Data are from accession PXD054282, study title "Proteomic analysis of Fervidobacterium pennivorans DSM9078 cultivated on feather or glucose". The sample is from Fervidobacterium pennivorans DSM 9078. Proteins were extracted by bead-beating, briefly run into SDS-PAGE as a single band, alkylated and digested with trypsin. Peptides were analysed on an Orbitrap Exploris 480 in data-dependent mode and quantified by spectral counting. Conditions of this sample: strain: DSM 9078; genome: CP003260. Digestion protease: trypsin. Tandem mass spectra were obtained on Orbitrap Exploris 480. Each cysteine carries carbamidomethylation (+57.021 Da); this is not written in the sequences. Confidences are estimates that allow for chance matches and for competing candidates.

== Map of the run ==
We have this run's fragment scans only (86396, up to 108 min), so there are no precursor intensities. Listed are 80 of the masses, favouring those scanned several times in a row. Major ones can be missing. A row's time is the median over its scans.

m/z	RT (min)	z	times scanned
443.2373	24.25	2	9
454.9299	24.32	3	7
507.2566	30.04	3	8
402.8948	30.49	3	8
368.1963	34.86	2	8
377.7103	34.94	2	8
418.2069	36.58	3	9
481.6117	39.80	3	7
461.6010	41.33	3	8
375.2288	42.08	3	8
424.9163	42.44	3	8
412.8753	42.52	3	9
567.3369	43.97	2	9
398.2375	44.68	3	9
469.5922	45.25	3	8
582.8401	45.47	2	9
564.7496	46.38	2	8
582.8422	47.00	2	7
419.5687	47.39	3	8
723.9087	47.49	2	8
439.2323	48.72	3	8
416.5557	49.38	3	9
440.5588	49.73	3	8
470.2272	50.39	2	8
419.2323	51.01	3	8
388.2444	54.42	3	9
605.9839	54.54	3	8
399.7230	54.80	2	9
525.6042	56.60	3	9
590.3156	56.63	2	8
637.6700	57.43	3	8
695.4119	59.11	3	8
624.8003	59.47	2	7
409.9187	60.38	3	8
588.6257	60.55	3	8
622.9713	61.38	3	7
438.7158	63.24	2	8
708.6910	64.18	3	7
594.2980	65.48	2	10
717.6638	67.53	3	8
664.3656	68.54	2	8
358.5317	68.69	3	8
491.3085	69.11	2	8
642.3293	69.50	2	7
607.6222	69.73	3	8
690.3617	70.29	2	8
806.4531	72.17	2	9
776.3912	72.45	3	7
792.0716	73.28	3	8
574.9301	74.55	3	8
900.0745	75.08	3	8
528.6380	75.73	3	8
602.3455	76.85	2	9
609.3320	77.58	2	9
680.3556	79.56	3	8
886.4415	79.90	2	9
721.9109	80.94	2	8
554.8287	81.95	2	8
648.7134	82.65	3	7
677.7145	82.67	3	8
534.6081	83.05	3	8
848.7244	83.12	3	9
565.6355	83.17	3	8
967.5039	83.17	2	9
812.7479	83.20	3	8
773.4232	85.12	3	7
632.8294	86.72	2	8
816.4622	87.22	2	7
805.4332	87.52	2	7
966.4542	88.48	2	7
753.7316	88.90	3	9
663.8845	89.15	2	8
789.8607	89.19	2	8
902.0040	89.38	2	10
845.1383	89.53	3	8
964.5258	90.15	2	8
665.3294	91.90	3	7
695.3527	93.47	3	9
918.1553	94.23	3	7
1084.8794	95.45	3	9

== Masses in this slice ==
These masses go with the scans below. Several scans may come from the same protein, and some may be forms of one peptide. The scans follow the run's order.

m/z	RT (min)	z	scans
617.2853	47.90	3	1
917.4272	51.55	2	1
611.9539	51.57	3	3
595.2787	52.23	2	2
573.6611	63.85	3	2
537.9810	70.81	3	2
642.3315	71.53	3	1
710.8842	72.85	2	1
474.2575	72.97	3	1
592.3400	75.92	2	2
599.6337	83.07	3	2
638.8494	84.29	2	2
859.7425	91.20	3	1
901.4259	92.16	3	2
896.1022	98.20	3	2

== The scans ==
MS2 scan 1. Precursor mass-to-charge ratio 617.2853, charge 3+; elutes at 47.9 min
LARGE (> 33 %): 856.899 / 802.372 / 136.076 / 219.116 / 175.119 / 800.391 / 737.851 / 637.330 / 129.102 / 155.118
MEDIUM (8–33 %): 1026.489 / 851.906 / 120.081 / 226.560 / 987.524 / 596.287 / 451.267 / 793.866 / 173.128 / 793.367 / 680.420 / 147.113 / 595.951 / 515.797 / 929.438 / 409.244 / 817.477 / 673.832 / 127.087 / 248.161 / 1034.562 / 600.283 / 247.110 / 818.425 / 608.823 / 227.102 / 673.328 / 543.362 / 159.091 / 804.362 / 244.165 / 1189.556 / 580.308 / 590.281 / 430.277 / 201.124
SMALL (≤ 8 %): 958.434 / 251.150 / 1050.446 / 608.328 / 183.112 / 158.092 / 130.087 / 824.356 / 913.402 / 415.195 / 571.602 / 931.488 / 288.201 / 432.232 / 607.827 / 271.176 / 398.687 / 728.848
Best hit: M[+15.9949]VEERYPEYGEYIR - 99%
Interpreted peaks:
175.119 y1
288.201 y2
451.267 y3
580.308 y4
637.330 y5
800.391 y6
929.438 y7
1026.489 y8
1189.556 y9
673.328 y10++
737.851 y11++
802.372 y12++
851.906 y13++
247.110 b2
824.356 b6
1050.446 b8
158.092 y1-NH3
271.176 y2-NH3
728.848 y11-H2O++
793.367 y12-H2O++
793.866 y12-NH3++
183.112 b2-CH4SO
219.116 a2
595.951 precursor-CH4SO+++
227.102 int. PE
415.195 int. EER
136.076 immonium Y
596.287 precursor-CH4SO+++ iso1
673.832 y10++ iso1

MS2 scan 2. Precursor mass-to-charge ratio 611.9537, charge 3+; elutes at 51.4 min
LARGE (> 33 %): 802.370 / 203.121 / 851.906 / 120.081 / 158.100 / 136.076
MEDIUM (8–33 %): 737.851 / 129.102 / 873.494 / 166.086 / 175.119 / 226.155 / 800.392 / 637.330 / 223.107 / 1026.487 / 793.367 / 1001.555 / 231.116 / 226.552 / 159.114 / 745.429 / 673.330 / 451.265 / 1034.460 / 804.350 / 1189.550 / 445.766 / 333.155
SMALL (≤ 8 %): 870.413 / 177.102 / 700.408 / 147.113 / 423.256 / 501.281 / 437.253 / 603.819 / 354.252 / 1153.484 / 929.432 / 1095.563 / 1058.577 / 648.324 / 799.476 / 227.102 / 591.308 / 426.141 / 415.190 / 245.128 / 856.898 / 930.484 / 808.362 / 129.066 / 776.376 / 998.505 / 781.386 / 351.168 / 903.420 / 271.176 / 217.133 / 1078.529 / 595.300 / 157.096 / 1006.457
Against scan 1, this peptide measures about 15.99 Da lighter. Shared peaks include that scan's y6, y7, y8, y9, y10++, y11++, y12++ and y13++. Shifted by that mass: that scan's b2 to 231.116, b6 to 808.362, b8 to 1034.460.
Best hit: MVEERYPEYGEYIR - 99%
Interpreted peaks:
175.119 y1
451.265 y3
637.330 y5
800.392 y6
929.432 y7
1026.487 y8
1189.550 y9
673.330 y10++
737.851 y11++
802.370 y12++
851.906 y13++
231.116 b2
808.362 b6
1034.460 b8
271.176 y2-NH3
793.367 y12-H2O++
203.121 a2
227.102 int. PE
415.190 int. EER
136.076 immonium Y

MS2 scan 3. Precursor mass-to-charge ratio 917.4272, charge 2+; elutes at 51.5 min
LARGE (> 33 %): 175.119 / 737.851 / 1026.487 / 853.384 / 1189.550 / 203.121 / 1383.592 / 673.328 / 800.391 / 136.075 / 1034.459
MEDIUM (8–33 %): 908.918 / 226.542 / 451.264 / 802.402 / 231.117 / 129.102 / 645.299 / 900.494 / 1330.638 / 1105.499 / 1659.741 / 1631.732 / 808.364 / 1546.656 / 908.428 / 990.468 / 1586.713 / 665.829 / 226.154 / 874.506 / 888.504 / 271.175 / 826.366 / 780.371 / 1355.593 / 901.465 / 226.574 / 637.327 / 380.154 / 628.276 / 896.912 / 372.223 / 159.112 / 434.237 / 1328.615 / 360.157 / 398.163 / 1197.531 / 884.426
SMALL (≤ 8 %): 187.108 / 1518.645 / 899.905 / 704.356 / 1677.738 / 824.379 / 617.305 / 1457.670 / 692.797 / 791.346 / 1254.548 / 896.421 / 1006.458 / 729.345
The same neutral mass as scan 2, at another charge and at about the same time. Shared peaks include scan 2's y1, y3, y5, y6, y8, y9, y10++ and y11++.
Best hit: MVEERYPEYGEYIR - 99%
Interpreted peaks:
175.119 y1
451.264 y3
637.327 y5
800.391 y6
1026.487 y8
1189.550 y9
673.328 y10++
737.851 y11++
231.117 b2
360.157 b3
645.299 b5
808.364 b6
1034.459 b8
1197.531 b9
1254.548 b10
1383.592 b11
1546.656 b12
1659.741 b13
271.175 y2-NH3
434.237 y3-NH3
1328.615 y10-NH3
1457.670 y11-NH3
729.345 y11-NH3++
1586.713 y12-NH3
628.276 b5-NH3
791.346 b6-NH3
203.121 a2
617.305 a5
780.371 a6
1006.458 a8
1355.593 a11
1518.645 a12
1631.732 a13
908.428 precursor-H2O++
908.918 precursor-NH3++
136.075 immonium Y

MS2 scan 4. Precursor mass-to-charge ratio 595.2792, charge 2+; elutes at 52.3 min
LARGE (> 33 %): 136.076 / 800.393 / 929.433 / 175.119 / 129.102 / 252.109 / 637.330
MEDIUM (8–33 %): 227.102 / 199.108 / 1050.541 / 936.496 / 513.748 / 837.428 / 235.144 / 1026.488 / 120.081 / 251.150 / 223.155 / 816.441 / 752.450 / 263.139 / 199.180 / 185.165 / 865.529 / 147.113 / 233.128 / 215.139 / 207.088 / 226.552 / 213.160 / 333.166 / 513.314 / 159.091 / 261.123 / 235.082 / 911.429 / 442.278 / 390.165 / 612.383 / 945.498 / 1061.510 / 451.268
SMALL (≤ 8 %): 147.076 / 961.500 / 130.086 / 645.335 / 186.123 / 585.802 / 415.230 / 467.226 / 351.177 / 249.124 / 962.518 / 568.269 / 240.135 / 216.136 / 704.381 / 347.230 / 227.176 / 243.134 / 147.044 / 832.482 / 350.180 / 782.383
Relative to scan 2, this peptide measures about 644.30 Da lighter. Shared peaks include that scan's y1, y3, y5, y6, y7 and y8. Shifted by that mass: that scan's b8 to 390.165 (b3 here).
Best hit: YPEYGEYIR - 99%
Interpreted peaks:
175.119 y1
451.268 y3
637.330 y5
800.393 y6
929.433 y7
1026.488 y8
513.748 y8++
261.123 b2
390.165 b3
782.383 y6-H2O
911.429 y7-H2O
233.128 a2
136.076 immonium Y
Likely co-fragmented peptide: HNVGFMVLDR (2+, m/z 594.30): b2 252.109, b3 351.177, y7 837.428, y8 936.496, y9 1050.541

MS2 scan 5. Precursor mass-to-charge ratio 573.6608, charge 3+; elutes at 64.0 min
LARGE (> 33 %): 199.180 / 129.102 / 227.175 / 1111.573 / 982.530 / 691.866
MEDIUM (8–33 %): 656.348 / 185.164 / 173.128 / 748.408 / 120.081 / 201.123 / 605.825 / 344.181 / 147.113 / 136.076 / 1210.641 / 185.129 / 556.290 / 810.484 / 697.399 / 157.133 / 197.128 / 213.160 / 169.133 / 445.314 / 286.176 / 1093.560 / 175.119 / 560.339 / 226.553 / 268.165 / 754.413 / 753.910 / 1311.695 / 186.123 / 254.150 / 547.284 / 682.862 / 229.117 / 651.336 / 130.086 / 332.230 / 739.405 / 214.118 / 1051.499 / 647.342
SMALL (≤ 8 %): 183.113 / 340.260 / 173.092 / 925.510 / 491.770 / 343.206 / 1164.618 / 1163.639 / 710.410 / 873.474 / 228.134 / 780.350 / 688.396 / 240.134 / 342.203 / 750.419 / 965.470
Best hit: VLKEELEKVLGHPVE - 90%
Interpreted peaks:
344.181 y3
651.336 y6
750.419 y7
753.910 y13++
213.160 b2
688.396 b12++
229.117 y2-H2O
185.164 a2
754.413 y13++ iso1

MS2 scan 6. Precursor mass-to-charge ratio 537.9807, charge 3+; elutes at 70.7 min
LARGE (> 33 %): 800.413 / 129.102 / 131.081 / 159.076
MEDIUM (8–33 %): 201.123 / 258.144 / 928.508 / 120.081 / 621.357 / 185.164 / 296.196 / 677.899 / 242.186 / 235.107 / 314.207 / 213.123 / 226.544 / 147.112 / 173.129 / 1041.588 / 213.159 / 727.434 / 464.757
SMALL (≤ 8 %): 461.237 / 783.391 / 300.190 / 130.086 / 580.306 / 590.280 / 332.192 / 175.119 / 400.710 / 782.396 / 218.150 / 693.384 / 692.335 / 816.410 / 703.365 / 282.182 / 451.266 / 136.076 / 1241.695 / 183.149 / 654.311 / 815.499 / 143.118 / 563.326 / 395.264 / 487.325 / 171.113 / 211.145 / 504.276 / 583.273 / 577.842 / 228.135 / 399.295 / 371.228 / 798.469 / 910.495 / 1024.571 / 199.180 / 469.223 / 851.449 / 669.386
Best hit: SAVLSLLKPIEENAK - 99%
Interpreted peaks:
147.112 y1
218.150 y2
332.192 y3
461.237 y4
590.280 y5
703.365 y6
800.413 y7
400.710 y7++
928.508 y8
464.757 y8++
1041.588 y9
577.842 y10++
621.357 y11++
677.899 y12++
727.434 y13++
159.076 b2
258.144 b3
371.228 b4
129.102 y1-H2O
130.086 y1-NH3
201.123 y2-NH3
782.396 y7-H2O
783.391 y7-NH3
910.495 y8-H2O
1024.571 y9-NH3
669.386 y12-NH3++
131.081 a2
143.118 int. AV-CO
171.113 int. AV
183.149 int. PI-CO
185.164 int. VL-CO
211.145 int. PI
213.159 int. VL
242.186 int. LK
282.182 int. VLS-H2O
296.196 int. LSL-H2O
300.190 int. VLS
314.207 int. LSL
583.273 int. PIEEN
654.311 int. PIEENA

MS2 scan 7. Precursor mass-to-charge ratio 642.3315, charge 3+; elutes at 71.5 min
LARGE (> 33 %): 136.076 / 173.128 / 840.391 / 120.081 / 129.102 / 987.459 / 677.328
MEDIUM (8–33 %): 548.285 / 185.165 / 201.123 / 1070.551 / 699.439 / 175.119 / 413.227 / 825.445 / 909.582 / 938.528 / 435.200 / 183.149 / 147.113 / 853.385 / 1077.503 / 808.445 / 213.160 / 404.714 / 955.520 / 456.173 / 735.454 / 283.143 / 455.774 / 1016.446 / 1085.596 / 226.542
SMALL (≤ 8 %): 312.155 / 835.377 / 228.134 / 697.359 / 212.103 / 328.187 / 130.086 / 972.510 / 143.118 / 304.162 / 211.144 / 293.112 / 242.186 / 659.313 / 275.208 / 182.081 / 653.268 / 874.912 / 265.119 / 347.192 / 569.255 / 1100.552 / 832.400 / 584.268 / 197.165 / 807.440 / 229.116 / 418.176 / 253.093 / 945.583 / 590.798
Best hit: KIKPNEDIFYELMER - 99%
Interpreted peaks:
175.119 y1
304.162 y2
435.200 y3
548.285 y4
677.328 y5
840.391 y6
987.459 y7
1100.552 y8
242.186 b2
825.445 b7
413.227 b7++
938.528 b8
1085.596 b9
418.176 y3-NH3
659.313 y5-H2O
807.440 b7-H2O
404.714 b7-NH3++
201.123 int. DI-CO
212.103 int. PN
229.116 int. DI
265.119 int. YE-CO
293.112 int. YE
456.173 int. PNED
569.255 int. PNEDI
120.081 immonium F
136.076 immonium Y
Likely co-fragmented peptide: SRM[+15.9949]DFLSYPLPDVLKK (3+, m/z 642.35): y1 147.113, y2 275.208, b5 653.268, y6 699.439, b7 853.385, b8 1016.446

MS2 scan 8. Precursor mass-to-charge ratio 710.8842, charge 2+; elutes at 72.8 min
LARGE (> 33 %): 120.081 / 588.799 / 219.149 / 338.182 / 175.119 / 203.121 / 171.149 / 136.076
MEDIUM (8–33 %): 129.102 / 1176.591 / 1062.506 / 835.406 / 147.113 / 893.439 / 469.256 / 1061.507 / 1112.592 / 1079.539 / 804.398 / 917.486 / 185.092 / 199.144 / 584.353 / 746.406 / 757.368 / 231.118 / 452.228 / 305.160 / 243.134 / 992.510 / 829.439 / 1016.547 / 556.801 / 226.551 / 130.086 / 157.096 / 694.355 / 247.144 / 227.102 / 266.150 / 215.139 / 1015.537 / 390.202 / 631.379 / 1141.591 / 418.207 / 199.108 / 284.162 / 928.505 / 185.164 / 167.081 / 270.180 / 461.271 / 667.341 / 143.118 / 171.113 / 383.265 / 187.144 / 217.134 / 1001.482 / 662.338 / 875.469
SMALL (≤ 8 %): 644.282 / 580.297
Best hit: LGFSVIHLTDYR - 99%
Interpreted peaks:
175.119 y1
338.182 y2
667.341 y5
804.398 y6
917.486 y7
1016.547 y8
171.113 b2
143.118 a2
120.081 immonium F
136.076 immonium Y

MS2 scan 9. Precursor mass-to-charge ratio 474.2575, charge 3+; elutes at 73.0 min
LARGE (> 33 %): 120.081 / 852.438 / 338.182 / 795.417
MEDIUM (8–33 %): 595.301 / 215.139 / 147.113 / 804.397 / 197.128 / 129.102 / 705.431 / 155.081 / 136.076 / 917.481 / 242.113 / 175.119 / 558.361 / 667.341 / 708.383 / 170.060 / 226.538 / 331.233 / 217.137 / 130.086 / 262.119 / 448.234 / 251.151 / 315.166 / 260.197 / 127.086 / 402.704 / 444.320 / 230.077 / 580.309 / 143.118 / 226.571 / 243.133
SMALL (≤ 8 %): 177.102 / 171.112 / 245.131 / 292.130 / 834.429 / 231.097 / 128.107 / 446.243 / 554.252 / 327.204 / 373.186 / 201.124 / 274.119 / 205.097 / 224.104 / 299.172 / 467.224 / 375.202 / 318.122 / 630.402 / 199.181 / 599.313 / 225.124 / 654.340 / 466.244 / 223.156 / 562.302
The same neutral mass as scan 8, at another charge and at about the same time. Shared peaks include scan 8's b2, y1, y2, y5, y6 and y7.
Best hit: LGFSVIHLTDYR - 99%
Interpreted peaks:
175.119 y1
338.182 y2
554.252 y4
667.341 y5
804.397 y6
402.704 y6++
917.481 y7
654.340 y11++
171.112 b2
143.118 a2
274.119 int. GFS-H2O
292.130 int. GFS
467.224 int. HLTD
120.081 immonium F
136.076 immonium Y
Likely co-fragmented peptide: ELFNIAIK (2+, m/z 474.28): y1 147.113, b2 243.133, y2 260.197, y3 331.233, y4 444.320, y5 558.361, y6 705.431

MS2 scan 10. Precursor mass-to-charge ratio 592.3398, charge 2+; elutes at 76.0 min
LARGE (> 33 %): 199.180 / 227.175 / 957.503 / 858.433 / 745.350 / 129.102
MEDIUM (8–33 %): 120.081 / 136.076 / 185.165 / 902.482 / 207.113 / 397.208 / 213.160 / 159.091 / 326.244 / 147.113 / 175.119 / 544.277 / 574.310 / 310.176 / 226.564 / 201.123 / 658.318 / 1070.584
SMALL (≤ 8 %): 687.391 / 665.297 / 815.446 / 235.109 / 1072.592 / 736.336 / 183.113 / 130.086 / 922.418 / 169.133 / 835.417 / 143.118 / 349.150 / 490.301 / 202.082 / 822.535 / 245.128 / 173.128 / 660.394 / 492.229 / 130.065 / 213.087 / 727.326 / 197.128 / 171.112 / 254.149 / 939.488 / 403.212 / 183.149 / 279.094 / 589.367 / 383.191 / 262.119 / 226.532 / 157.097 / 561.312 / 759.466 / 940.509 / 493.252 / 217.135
Best hit: LLVLSNFSYK - 99%
Interpreted peaks:
147.113 y1
310.176 y2
397.208 y3
544.277 y4
658.318 y5
745.350 y6
858.433 y7
957.503 y8
1070.584 y9
227.175 b2
326.244 b3
129.102 y1-H2O
130.086 y1-NH3
939.488 y8-H2O
199.180 a2
173.128 int. LS-CO
183.113 int. LS-H2O
185.165 int. LV-CO
201.123 int. LS
202.082 int. SN
207.113 int. FS-CO
213.160 int. LV
235.109 int. FS
262.119 int. NF
349.150 int. SNF
120.081 immonium F
136.076 immonium Y

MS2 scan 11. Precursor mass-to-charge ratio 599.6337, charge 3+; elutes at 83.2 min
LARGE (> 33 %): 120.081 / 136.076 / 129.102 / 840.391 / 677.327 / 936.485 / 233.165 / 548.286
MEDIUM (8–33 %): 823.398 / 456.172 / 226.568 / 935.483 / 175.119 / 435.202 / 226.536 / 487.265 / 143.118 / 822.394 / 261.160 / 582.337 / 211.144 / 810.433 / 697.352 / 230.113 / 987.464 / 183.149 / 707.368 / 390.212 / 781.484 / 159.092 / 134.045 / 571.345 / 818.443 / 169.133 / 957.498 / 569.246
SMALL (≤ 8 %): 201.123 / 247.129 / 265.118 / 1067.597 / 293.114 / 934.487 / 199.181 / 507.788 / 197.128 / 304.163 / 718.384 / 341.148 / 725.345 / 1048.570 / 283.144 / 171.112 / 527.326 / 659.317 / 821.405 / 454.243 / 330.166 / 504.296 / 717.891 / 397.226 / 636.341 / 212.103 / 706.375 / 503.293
Against scan 7, the neutral mass is about 128.09 Da lighter. The peaks in common include that scan's y1, y2, y3, y4, y5, y6 and y7. Shifted by that mass: scan 7's b7 to 697.352 (b6 here), b8 to 810.433 (b7 here), b9 to 957.498 (b8 here).
Best hit: IKPNEDIFYELMER - 99%
Interpreted peaks:
175.119 y1
304.163 y2
435.202 y3
548.286 y4
677.327 y5
840.391 y6
987.464 y7
697.352 b6
810.433 b7
957.498 b8
659.317 y5-H2O
330.166 y5-H2O++
212.103 int. PN
233.165 int. IF-CO
261.160 int. IF
265.118 int. YE-CO
293.114 int. YE
341.148 int. PNE
456.172 int. PNED
120.081 immonium F
136.076 immonium Y

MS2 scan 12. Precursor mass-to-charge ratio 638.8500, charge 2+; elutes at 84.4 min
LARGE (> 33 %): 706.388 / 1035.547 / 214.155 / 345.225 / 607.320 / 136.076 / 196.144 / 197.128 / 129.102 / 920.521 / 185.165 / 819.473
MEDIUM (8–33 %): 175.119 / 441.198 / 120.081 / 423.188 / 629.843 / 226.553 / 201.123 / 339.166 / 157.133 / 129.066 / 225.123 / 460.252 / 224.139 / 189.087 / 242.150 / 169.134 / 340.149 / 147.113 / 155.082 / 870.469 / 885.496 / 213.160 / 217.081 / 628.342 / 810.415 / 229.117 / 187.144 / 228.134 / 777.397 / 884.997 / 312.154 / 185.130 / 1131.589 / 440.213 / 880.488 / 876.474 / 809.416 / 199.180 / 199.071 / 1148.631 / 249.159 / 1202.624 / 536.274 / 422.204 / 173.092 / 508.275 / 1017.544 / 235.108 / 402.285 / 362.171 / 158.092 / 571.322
Best hit: QIDTIVFDLGR - 99%
Interpreted peaks:
175.119 y1
345.225 y3
460.252 y4
607.320 y5
706.388 y6
819.473 y7
920.521 y8
1035.547 y9
1148.631 y10
242.150 b2
158.092 y1-NH3
1017.544 y9-H2O
224.139 b2-H2O
225.123 b2-NH3
339.166 b3-H2O
340.149 b3-NH3
440.213 b4-H2O
441.198 b4-NH3
214.155 a2
629.843 precursor-H2O++
185.165 int. IV-CO
189.087 int. DT-CO
199.071 int. DT-H2O
201.123 int. ID-CO
213.160 int. IV
217.081 int. DT
229.117 int. ID
362.171 int. VFD
120.081 immonium F

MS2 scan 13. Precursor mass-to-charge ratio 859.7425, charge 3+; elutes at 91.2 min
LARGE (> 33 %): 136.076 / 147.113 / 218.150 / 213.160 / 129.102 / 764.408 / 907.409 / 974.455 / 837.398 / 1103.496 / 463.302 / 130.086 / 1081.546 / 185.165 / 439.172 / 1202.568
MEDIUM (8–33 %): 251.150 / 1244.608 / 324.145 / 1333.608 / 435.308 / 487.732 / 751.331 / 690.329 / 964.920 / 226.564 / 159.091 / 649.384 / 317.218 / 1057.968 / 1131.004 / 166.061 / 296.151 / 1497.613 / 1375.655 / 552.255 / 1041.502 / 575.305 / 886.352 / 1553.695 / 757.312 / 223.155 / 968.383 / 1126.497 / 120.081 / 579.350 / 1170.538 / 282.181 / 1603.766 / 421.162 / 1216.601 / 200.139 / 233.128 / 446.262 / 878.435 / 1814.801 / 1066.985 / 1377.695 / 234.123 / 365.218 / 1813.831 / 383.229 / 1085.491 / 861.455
Best hit: VLIHWDPYGYMVEHFDEEVAK - 99%
Interpreted peaks:
147.113 y1
218.150 y2
317.218 y3
446.262 y4
575.305 y5
690.329 y6
837.398 y7
974.455 y8
487.732 y8++
1103.496 y9
552.255 y9++
1202.568 y10
1333.608 y11
1553.695 y13
907.409 y15++
964.920 y16++
1057.968 y17++
1126.497 y18++
751.331 y18+++
213.160 b2
463.302 b4
649.384 b5
764.408 b6
861.455 b7
1081.546 b9
1244.608 b10
1375.655 b11
1603.766 b13
1131.004 b18++
129.102 y1-H2O
130.086 y1-NH3
200.139 y2-H2O
1085.491 y9-H2O
185.165 a2
435.308 a4
223.155 int. IH-CO
251.150 int. IH
296.151 int. HW-CO
324.145 int. HW
439.172 int. HWD
120.081 immonium F
136.076 immonium Y
159.091 immonium W

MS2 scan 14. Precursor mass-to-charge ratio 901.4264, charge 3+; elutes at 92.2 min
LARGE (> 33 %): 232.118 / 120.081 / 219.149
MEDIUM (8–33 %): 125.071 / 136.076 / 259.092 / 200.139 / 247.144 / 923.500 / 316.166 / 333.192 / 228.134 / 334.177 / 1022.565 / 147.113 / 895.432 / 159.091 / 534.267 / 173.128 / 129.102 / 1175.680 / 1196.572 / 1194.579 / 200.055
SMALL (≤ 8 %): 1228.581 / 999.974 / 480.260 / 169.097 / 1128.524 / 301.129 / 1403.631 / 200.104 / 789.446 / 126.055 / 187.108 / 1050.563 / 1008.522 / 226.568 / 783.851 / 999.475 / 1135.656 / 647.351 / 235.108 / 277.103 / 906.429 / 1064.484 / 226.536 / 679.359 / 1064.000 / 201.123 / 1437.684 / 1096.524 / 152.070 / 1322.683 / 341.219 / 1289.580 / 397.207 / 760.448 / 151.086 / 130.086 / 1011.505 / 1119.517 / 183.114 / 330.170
Best hit: VFSIEEWNLM[+15.9949]DKGEISEAQFWK - 90%
Interpreted peaks:
147.113 y1
333.192 y2
480.260 y3
679.359 y5
895.432 y7
1008.522 y8
1194.579 y10
1322.683 y11
1437.684 y12
906.429 y15++
999.475 y16++
1064.000 y17++
1128.524 y18++
1228.581 y20++
247.144 b2
334.177 b3
129.102 y1-H2O
130.086 y1-NH3
232.118 y3-NH3++
1096.524 y18-CH4SO++
1119.517 y18-H2O++
1196.572 y20-CH4SO++
316.166 b3-H2O
219.149 a2
173.128 int. SI-CO
183.114 int. SI-H2O
200.104 int. AQ
201.123 int. SI
235.108 int. FS
259.092 int. EE
301.129 int. WN
120.081 immonium F
159.091 immonium W
999.974 y16++ iso1
Likely co-fragmented peptide: NLLNNAHYAYDNYLVYLIHYSK (3+, m/z 901.12): b2 228.134, b3 341.219, y3 397.207, y4 534.267, y5 647.351, y7 923.500, b9 1011.505, y8 1022.565, y9 1135.656, b12 1403.631

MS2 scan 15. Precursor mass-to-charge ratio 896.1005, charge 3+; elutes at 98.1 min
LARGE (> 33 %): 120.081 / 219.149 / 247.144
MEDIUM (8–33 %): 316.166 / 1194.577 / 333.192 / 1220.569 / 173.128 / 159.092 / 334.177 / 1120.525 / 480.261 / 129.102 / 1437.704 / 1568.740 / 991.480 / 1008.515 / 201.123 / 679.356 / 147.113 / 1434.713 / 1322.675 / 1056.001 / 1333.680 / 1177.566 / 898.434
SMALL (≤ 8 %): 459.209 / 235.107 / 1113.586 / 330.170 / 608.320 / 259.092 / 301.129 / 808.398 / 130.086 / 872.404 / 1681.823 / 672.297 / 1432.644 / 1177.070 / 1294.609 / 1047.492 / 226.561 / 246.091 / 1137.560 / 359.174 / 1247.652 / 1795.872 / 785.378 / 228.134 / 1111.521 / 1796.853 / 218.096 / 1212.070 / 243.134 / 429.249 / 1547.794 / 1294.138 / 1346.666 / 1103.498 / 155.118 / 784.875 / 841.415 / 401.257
Against scan 14, the neutral mass is about 15.98 Da lighter. The peaks in common include scan 14's y1, y2, y3, y5, y8, y10, y11 and y12. Moved by the same mass, divided by the ion's charge: that scan's y15++ to 898.434, y16++ to 991.480, y17++ to 1056.001, y18++ to 1120.525, y20++ to 1220.569.
Best hit: VFSIEEWNLMDKGEISEAQFWK - 99%
Interpreted peaks:
147.113 y1
333.192 y2
480.261 y3
608.320 y4
679.356 y5
808.398 y6
1008.515 y8
1137.560 y9
1194.577 y10
1322.675 y11
1437.704 y12
1568.740 y13
784.875 y13++
1681.823 y14
841.415 y14++
1795.872 y15
898.434 y15++
991.480 y16++
1056.001 y17++
1120.525 y18++
1177.070 y19++
1220.569 y20++
247.144 b2
334.177 b3
1177.566 b20++
129.102 y1-H2O
130.086 y1-NH3
1047.492 y17-NH3++
1111.521 y18-H2O++
1212.070 y20-NH3++
316.166 b3-H2O
429.249 b4-H2O
219.149 a2
173.128 int. SI-CO
201.123 int. SI
228.134 int. NL
235.107 int. FS
243.134 int. IE
259.092 int. EE
301.129 int. WN
359.174 int. NLM
459.209 int. SIEE
120.081 immonium F
159.092 immonium W
785.378 y13++ iso1

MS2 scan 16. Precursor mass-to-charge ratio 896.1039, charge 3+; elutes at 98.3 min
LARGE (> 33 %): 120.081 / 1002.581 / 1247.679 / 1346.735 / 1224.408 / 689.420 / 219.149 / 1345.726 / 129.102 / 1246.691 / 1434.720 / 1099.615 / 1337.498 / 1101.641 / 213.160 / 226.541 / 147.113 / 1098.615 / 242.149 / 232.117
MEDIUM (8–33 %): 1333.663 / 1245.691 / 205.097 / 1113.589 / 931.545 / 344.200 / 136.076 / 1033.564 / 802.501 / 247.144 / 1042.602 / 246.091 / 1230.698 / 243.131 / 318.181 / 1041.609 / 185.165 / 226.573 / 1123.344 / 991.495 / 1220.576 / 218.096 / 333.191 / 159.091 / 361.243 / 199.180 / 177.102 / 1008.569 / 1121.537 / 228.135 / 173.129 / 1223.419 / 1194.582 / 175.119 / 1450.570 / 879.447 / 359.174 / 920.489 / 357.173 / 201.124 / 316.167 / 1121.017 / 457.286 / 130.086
The same precursor as scan 15 and at about the same time. Recurring here: that scan's b2, y1, y2, y10 and y20++.
Best hit: VFSIEEWNLMDKGEISEAQFWK - 60%
Interpreted peaks:
147.113 y1
333.191 y2
1194.582 y10
1220.576 y20++
247.144 b2
129.102 y1-H2O
130.086 y1-NH3
232.117 y3-NH3++
316.167 b3-H2O
219.149 a2
120.081 immonium F
159.091 immonium W

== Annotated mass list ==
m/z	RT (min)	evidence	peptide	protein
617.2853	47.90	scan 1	M[+15.9949]VEERYPEYGEYIR	Haloacid dehalogenase superfamily protein, subfamily IA, variant 3 with third motif having DD or ED (H9UBG1)
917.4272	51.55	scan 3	MVEERYPEYGEYIR	Haloacid dehalogenase superfamily protein, subfamily IA, variant 3 with third motif having DD or ED (H9UBG1)
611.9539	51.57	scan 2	MVEERYPEYGEYIR	Haloacid dehalogenase superfamily protein, subfamily IA, variant 3 with third motif having DD or ED (H9UBG1)
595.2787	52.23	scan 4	YPEYGEYIR	Haloacid dehalogenase superfamily protein, subfamily IA, variant 3 with third motif having DD or ED (H9UBG1)
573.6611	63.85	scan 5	VLKEELEKVLGHPVE	Haloacid dehalogenase superfamily protein, subfamily IA, variant 3 with third motif having DD or ED (H9UBG1)
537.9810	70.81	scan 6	SAVLSLLKPIEENAK	Haloacid dehalogenase superfamily protein, subfamily IA, variant 3 with third motif having DD or ED (H9UBG1)
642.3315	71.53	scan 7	KIKPNEDIFYELMER	Haloacid dehalogenase superfamily protein, subfamily IA, variant 3 with third motif having DD or ED (H9UBG1)
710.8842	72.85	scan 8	LGFSVIHLTDYR	Haloacid dehalogenase superfamily protein, subfamily IA, variant 3 with third motif having DD or ED (H9UBG1)
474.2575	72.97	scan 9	LGFSVIHLTDYR	Haloacid dehalogenase superfamily protein, subfamily IA, variant 3 with third motif having DD or ED (H9UBG1)
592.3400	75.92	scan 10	LLVLSNFSYK	Haloacid dehalogenase superfamily protein, subfamily IA, variant 3 with third motif having DD or ED (H9UBG1)
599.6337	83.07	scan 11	IKPNEDIFYELMER	Haloacid dehalogenase superfamily protein, subfamily IA, variant 3 with third motif having DD or ED (H9UBG1)
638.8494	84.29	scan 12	QIDTIVFDLGR	Haloacid dehalogenase superfamily protein, subfamily IA, variant 3 with third motif having DD or ED (H9UBG1)
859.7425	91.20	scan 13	VLIHWDPYGYMVEHFDEEVAK	Haloacid dehalogenase superfamily protein, subfamily IA, variant 3 with third motif having DD or ED (H9UBG1)
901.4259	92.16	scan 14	VFSIEEWNLM[+15.9949]DKGEISEAQFWK	Haloacid dehalogenase superfamily protein, subfamily IA, variant 3 with third motif having DD or ED (H9UBG1)
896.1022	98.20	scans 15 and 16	VFSIEEWNLMDKGEISEAQFWK	Haloacid dehalogenase superfamily protein, subfamily IA, variant 3 with third motif having DD or ED (H9UBG1)

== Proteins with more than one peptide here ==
- Scans 1, 2, 3, 4, 5, 6, 7, 8, 9, 10, 11, 12, 13, 14 and 15: 11 peptides of Haloacid dehalogenase superfamily protein, subfamily IA, variant 3 with third motif having DD or ED (Ferpe_0734, H9UBG1). These scans cover residues 5-36, 42-77, 81-95, 107-116, 142-156 and 180-206 of its 206 residues. Scan 16 may belong here too.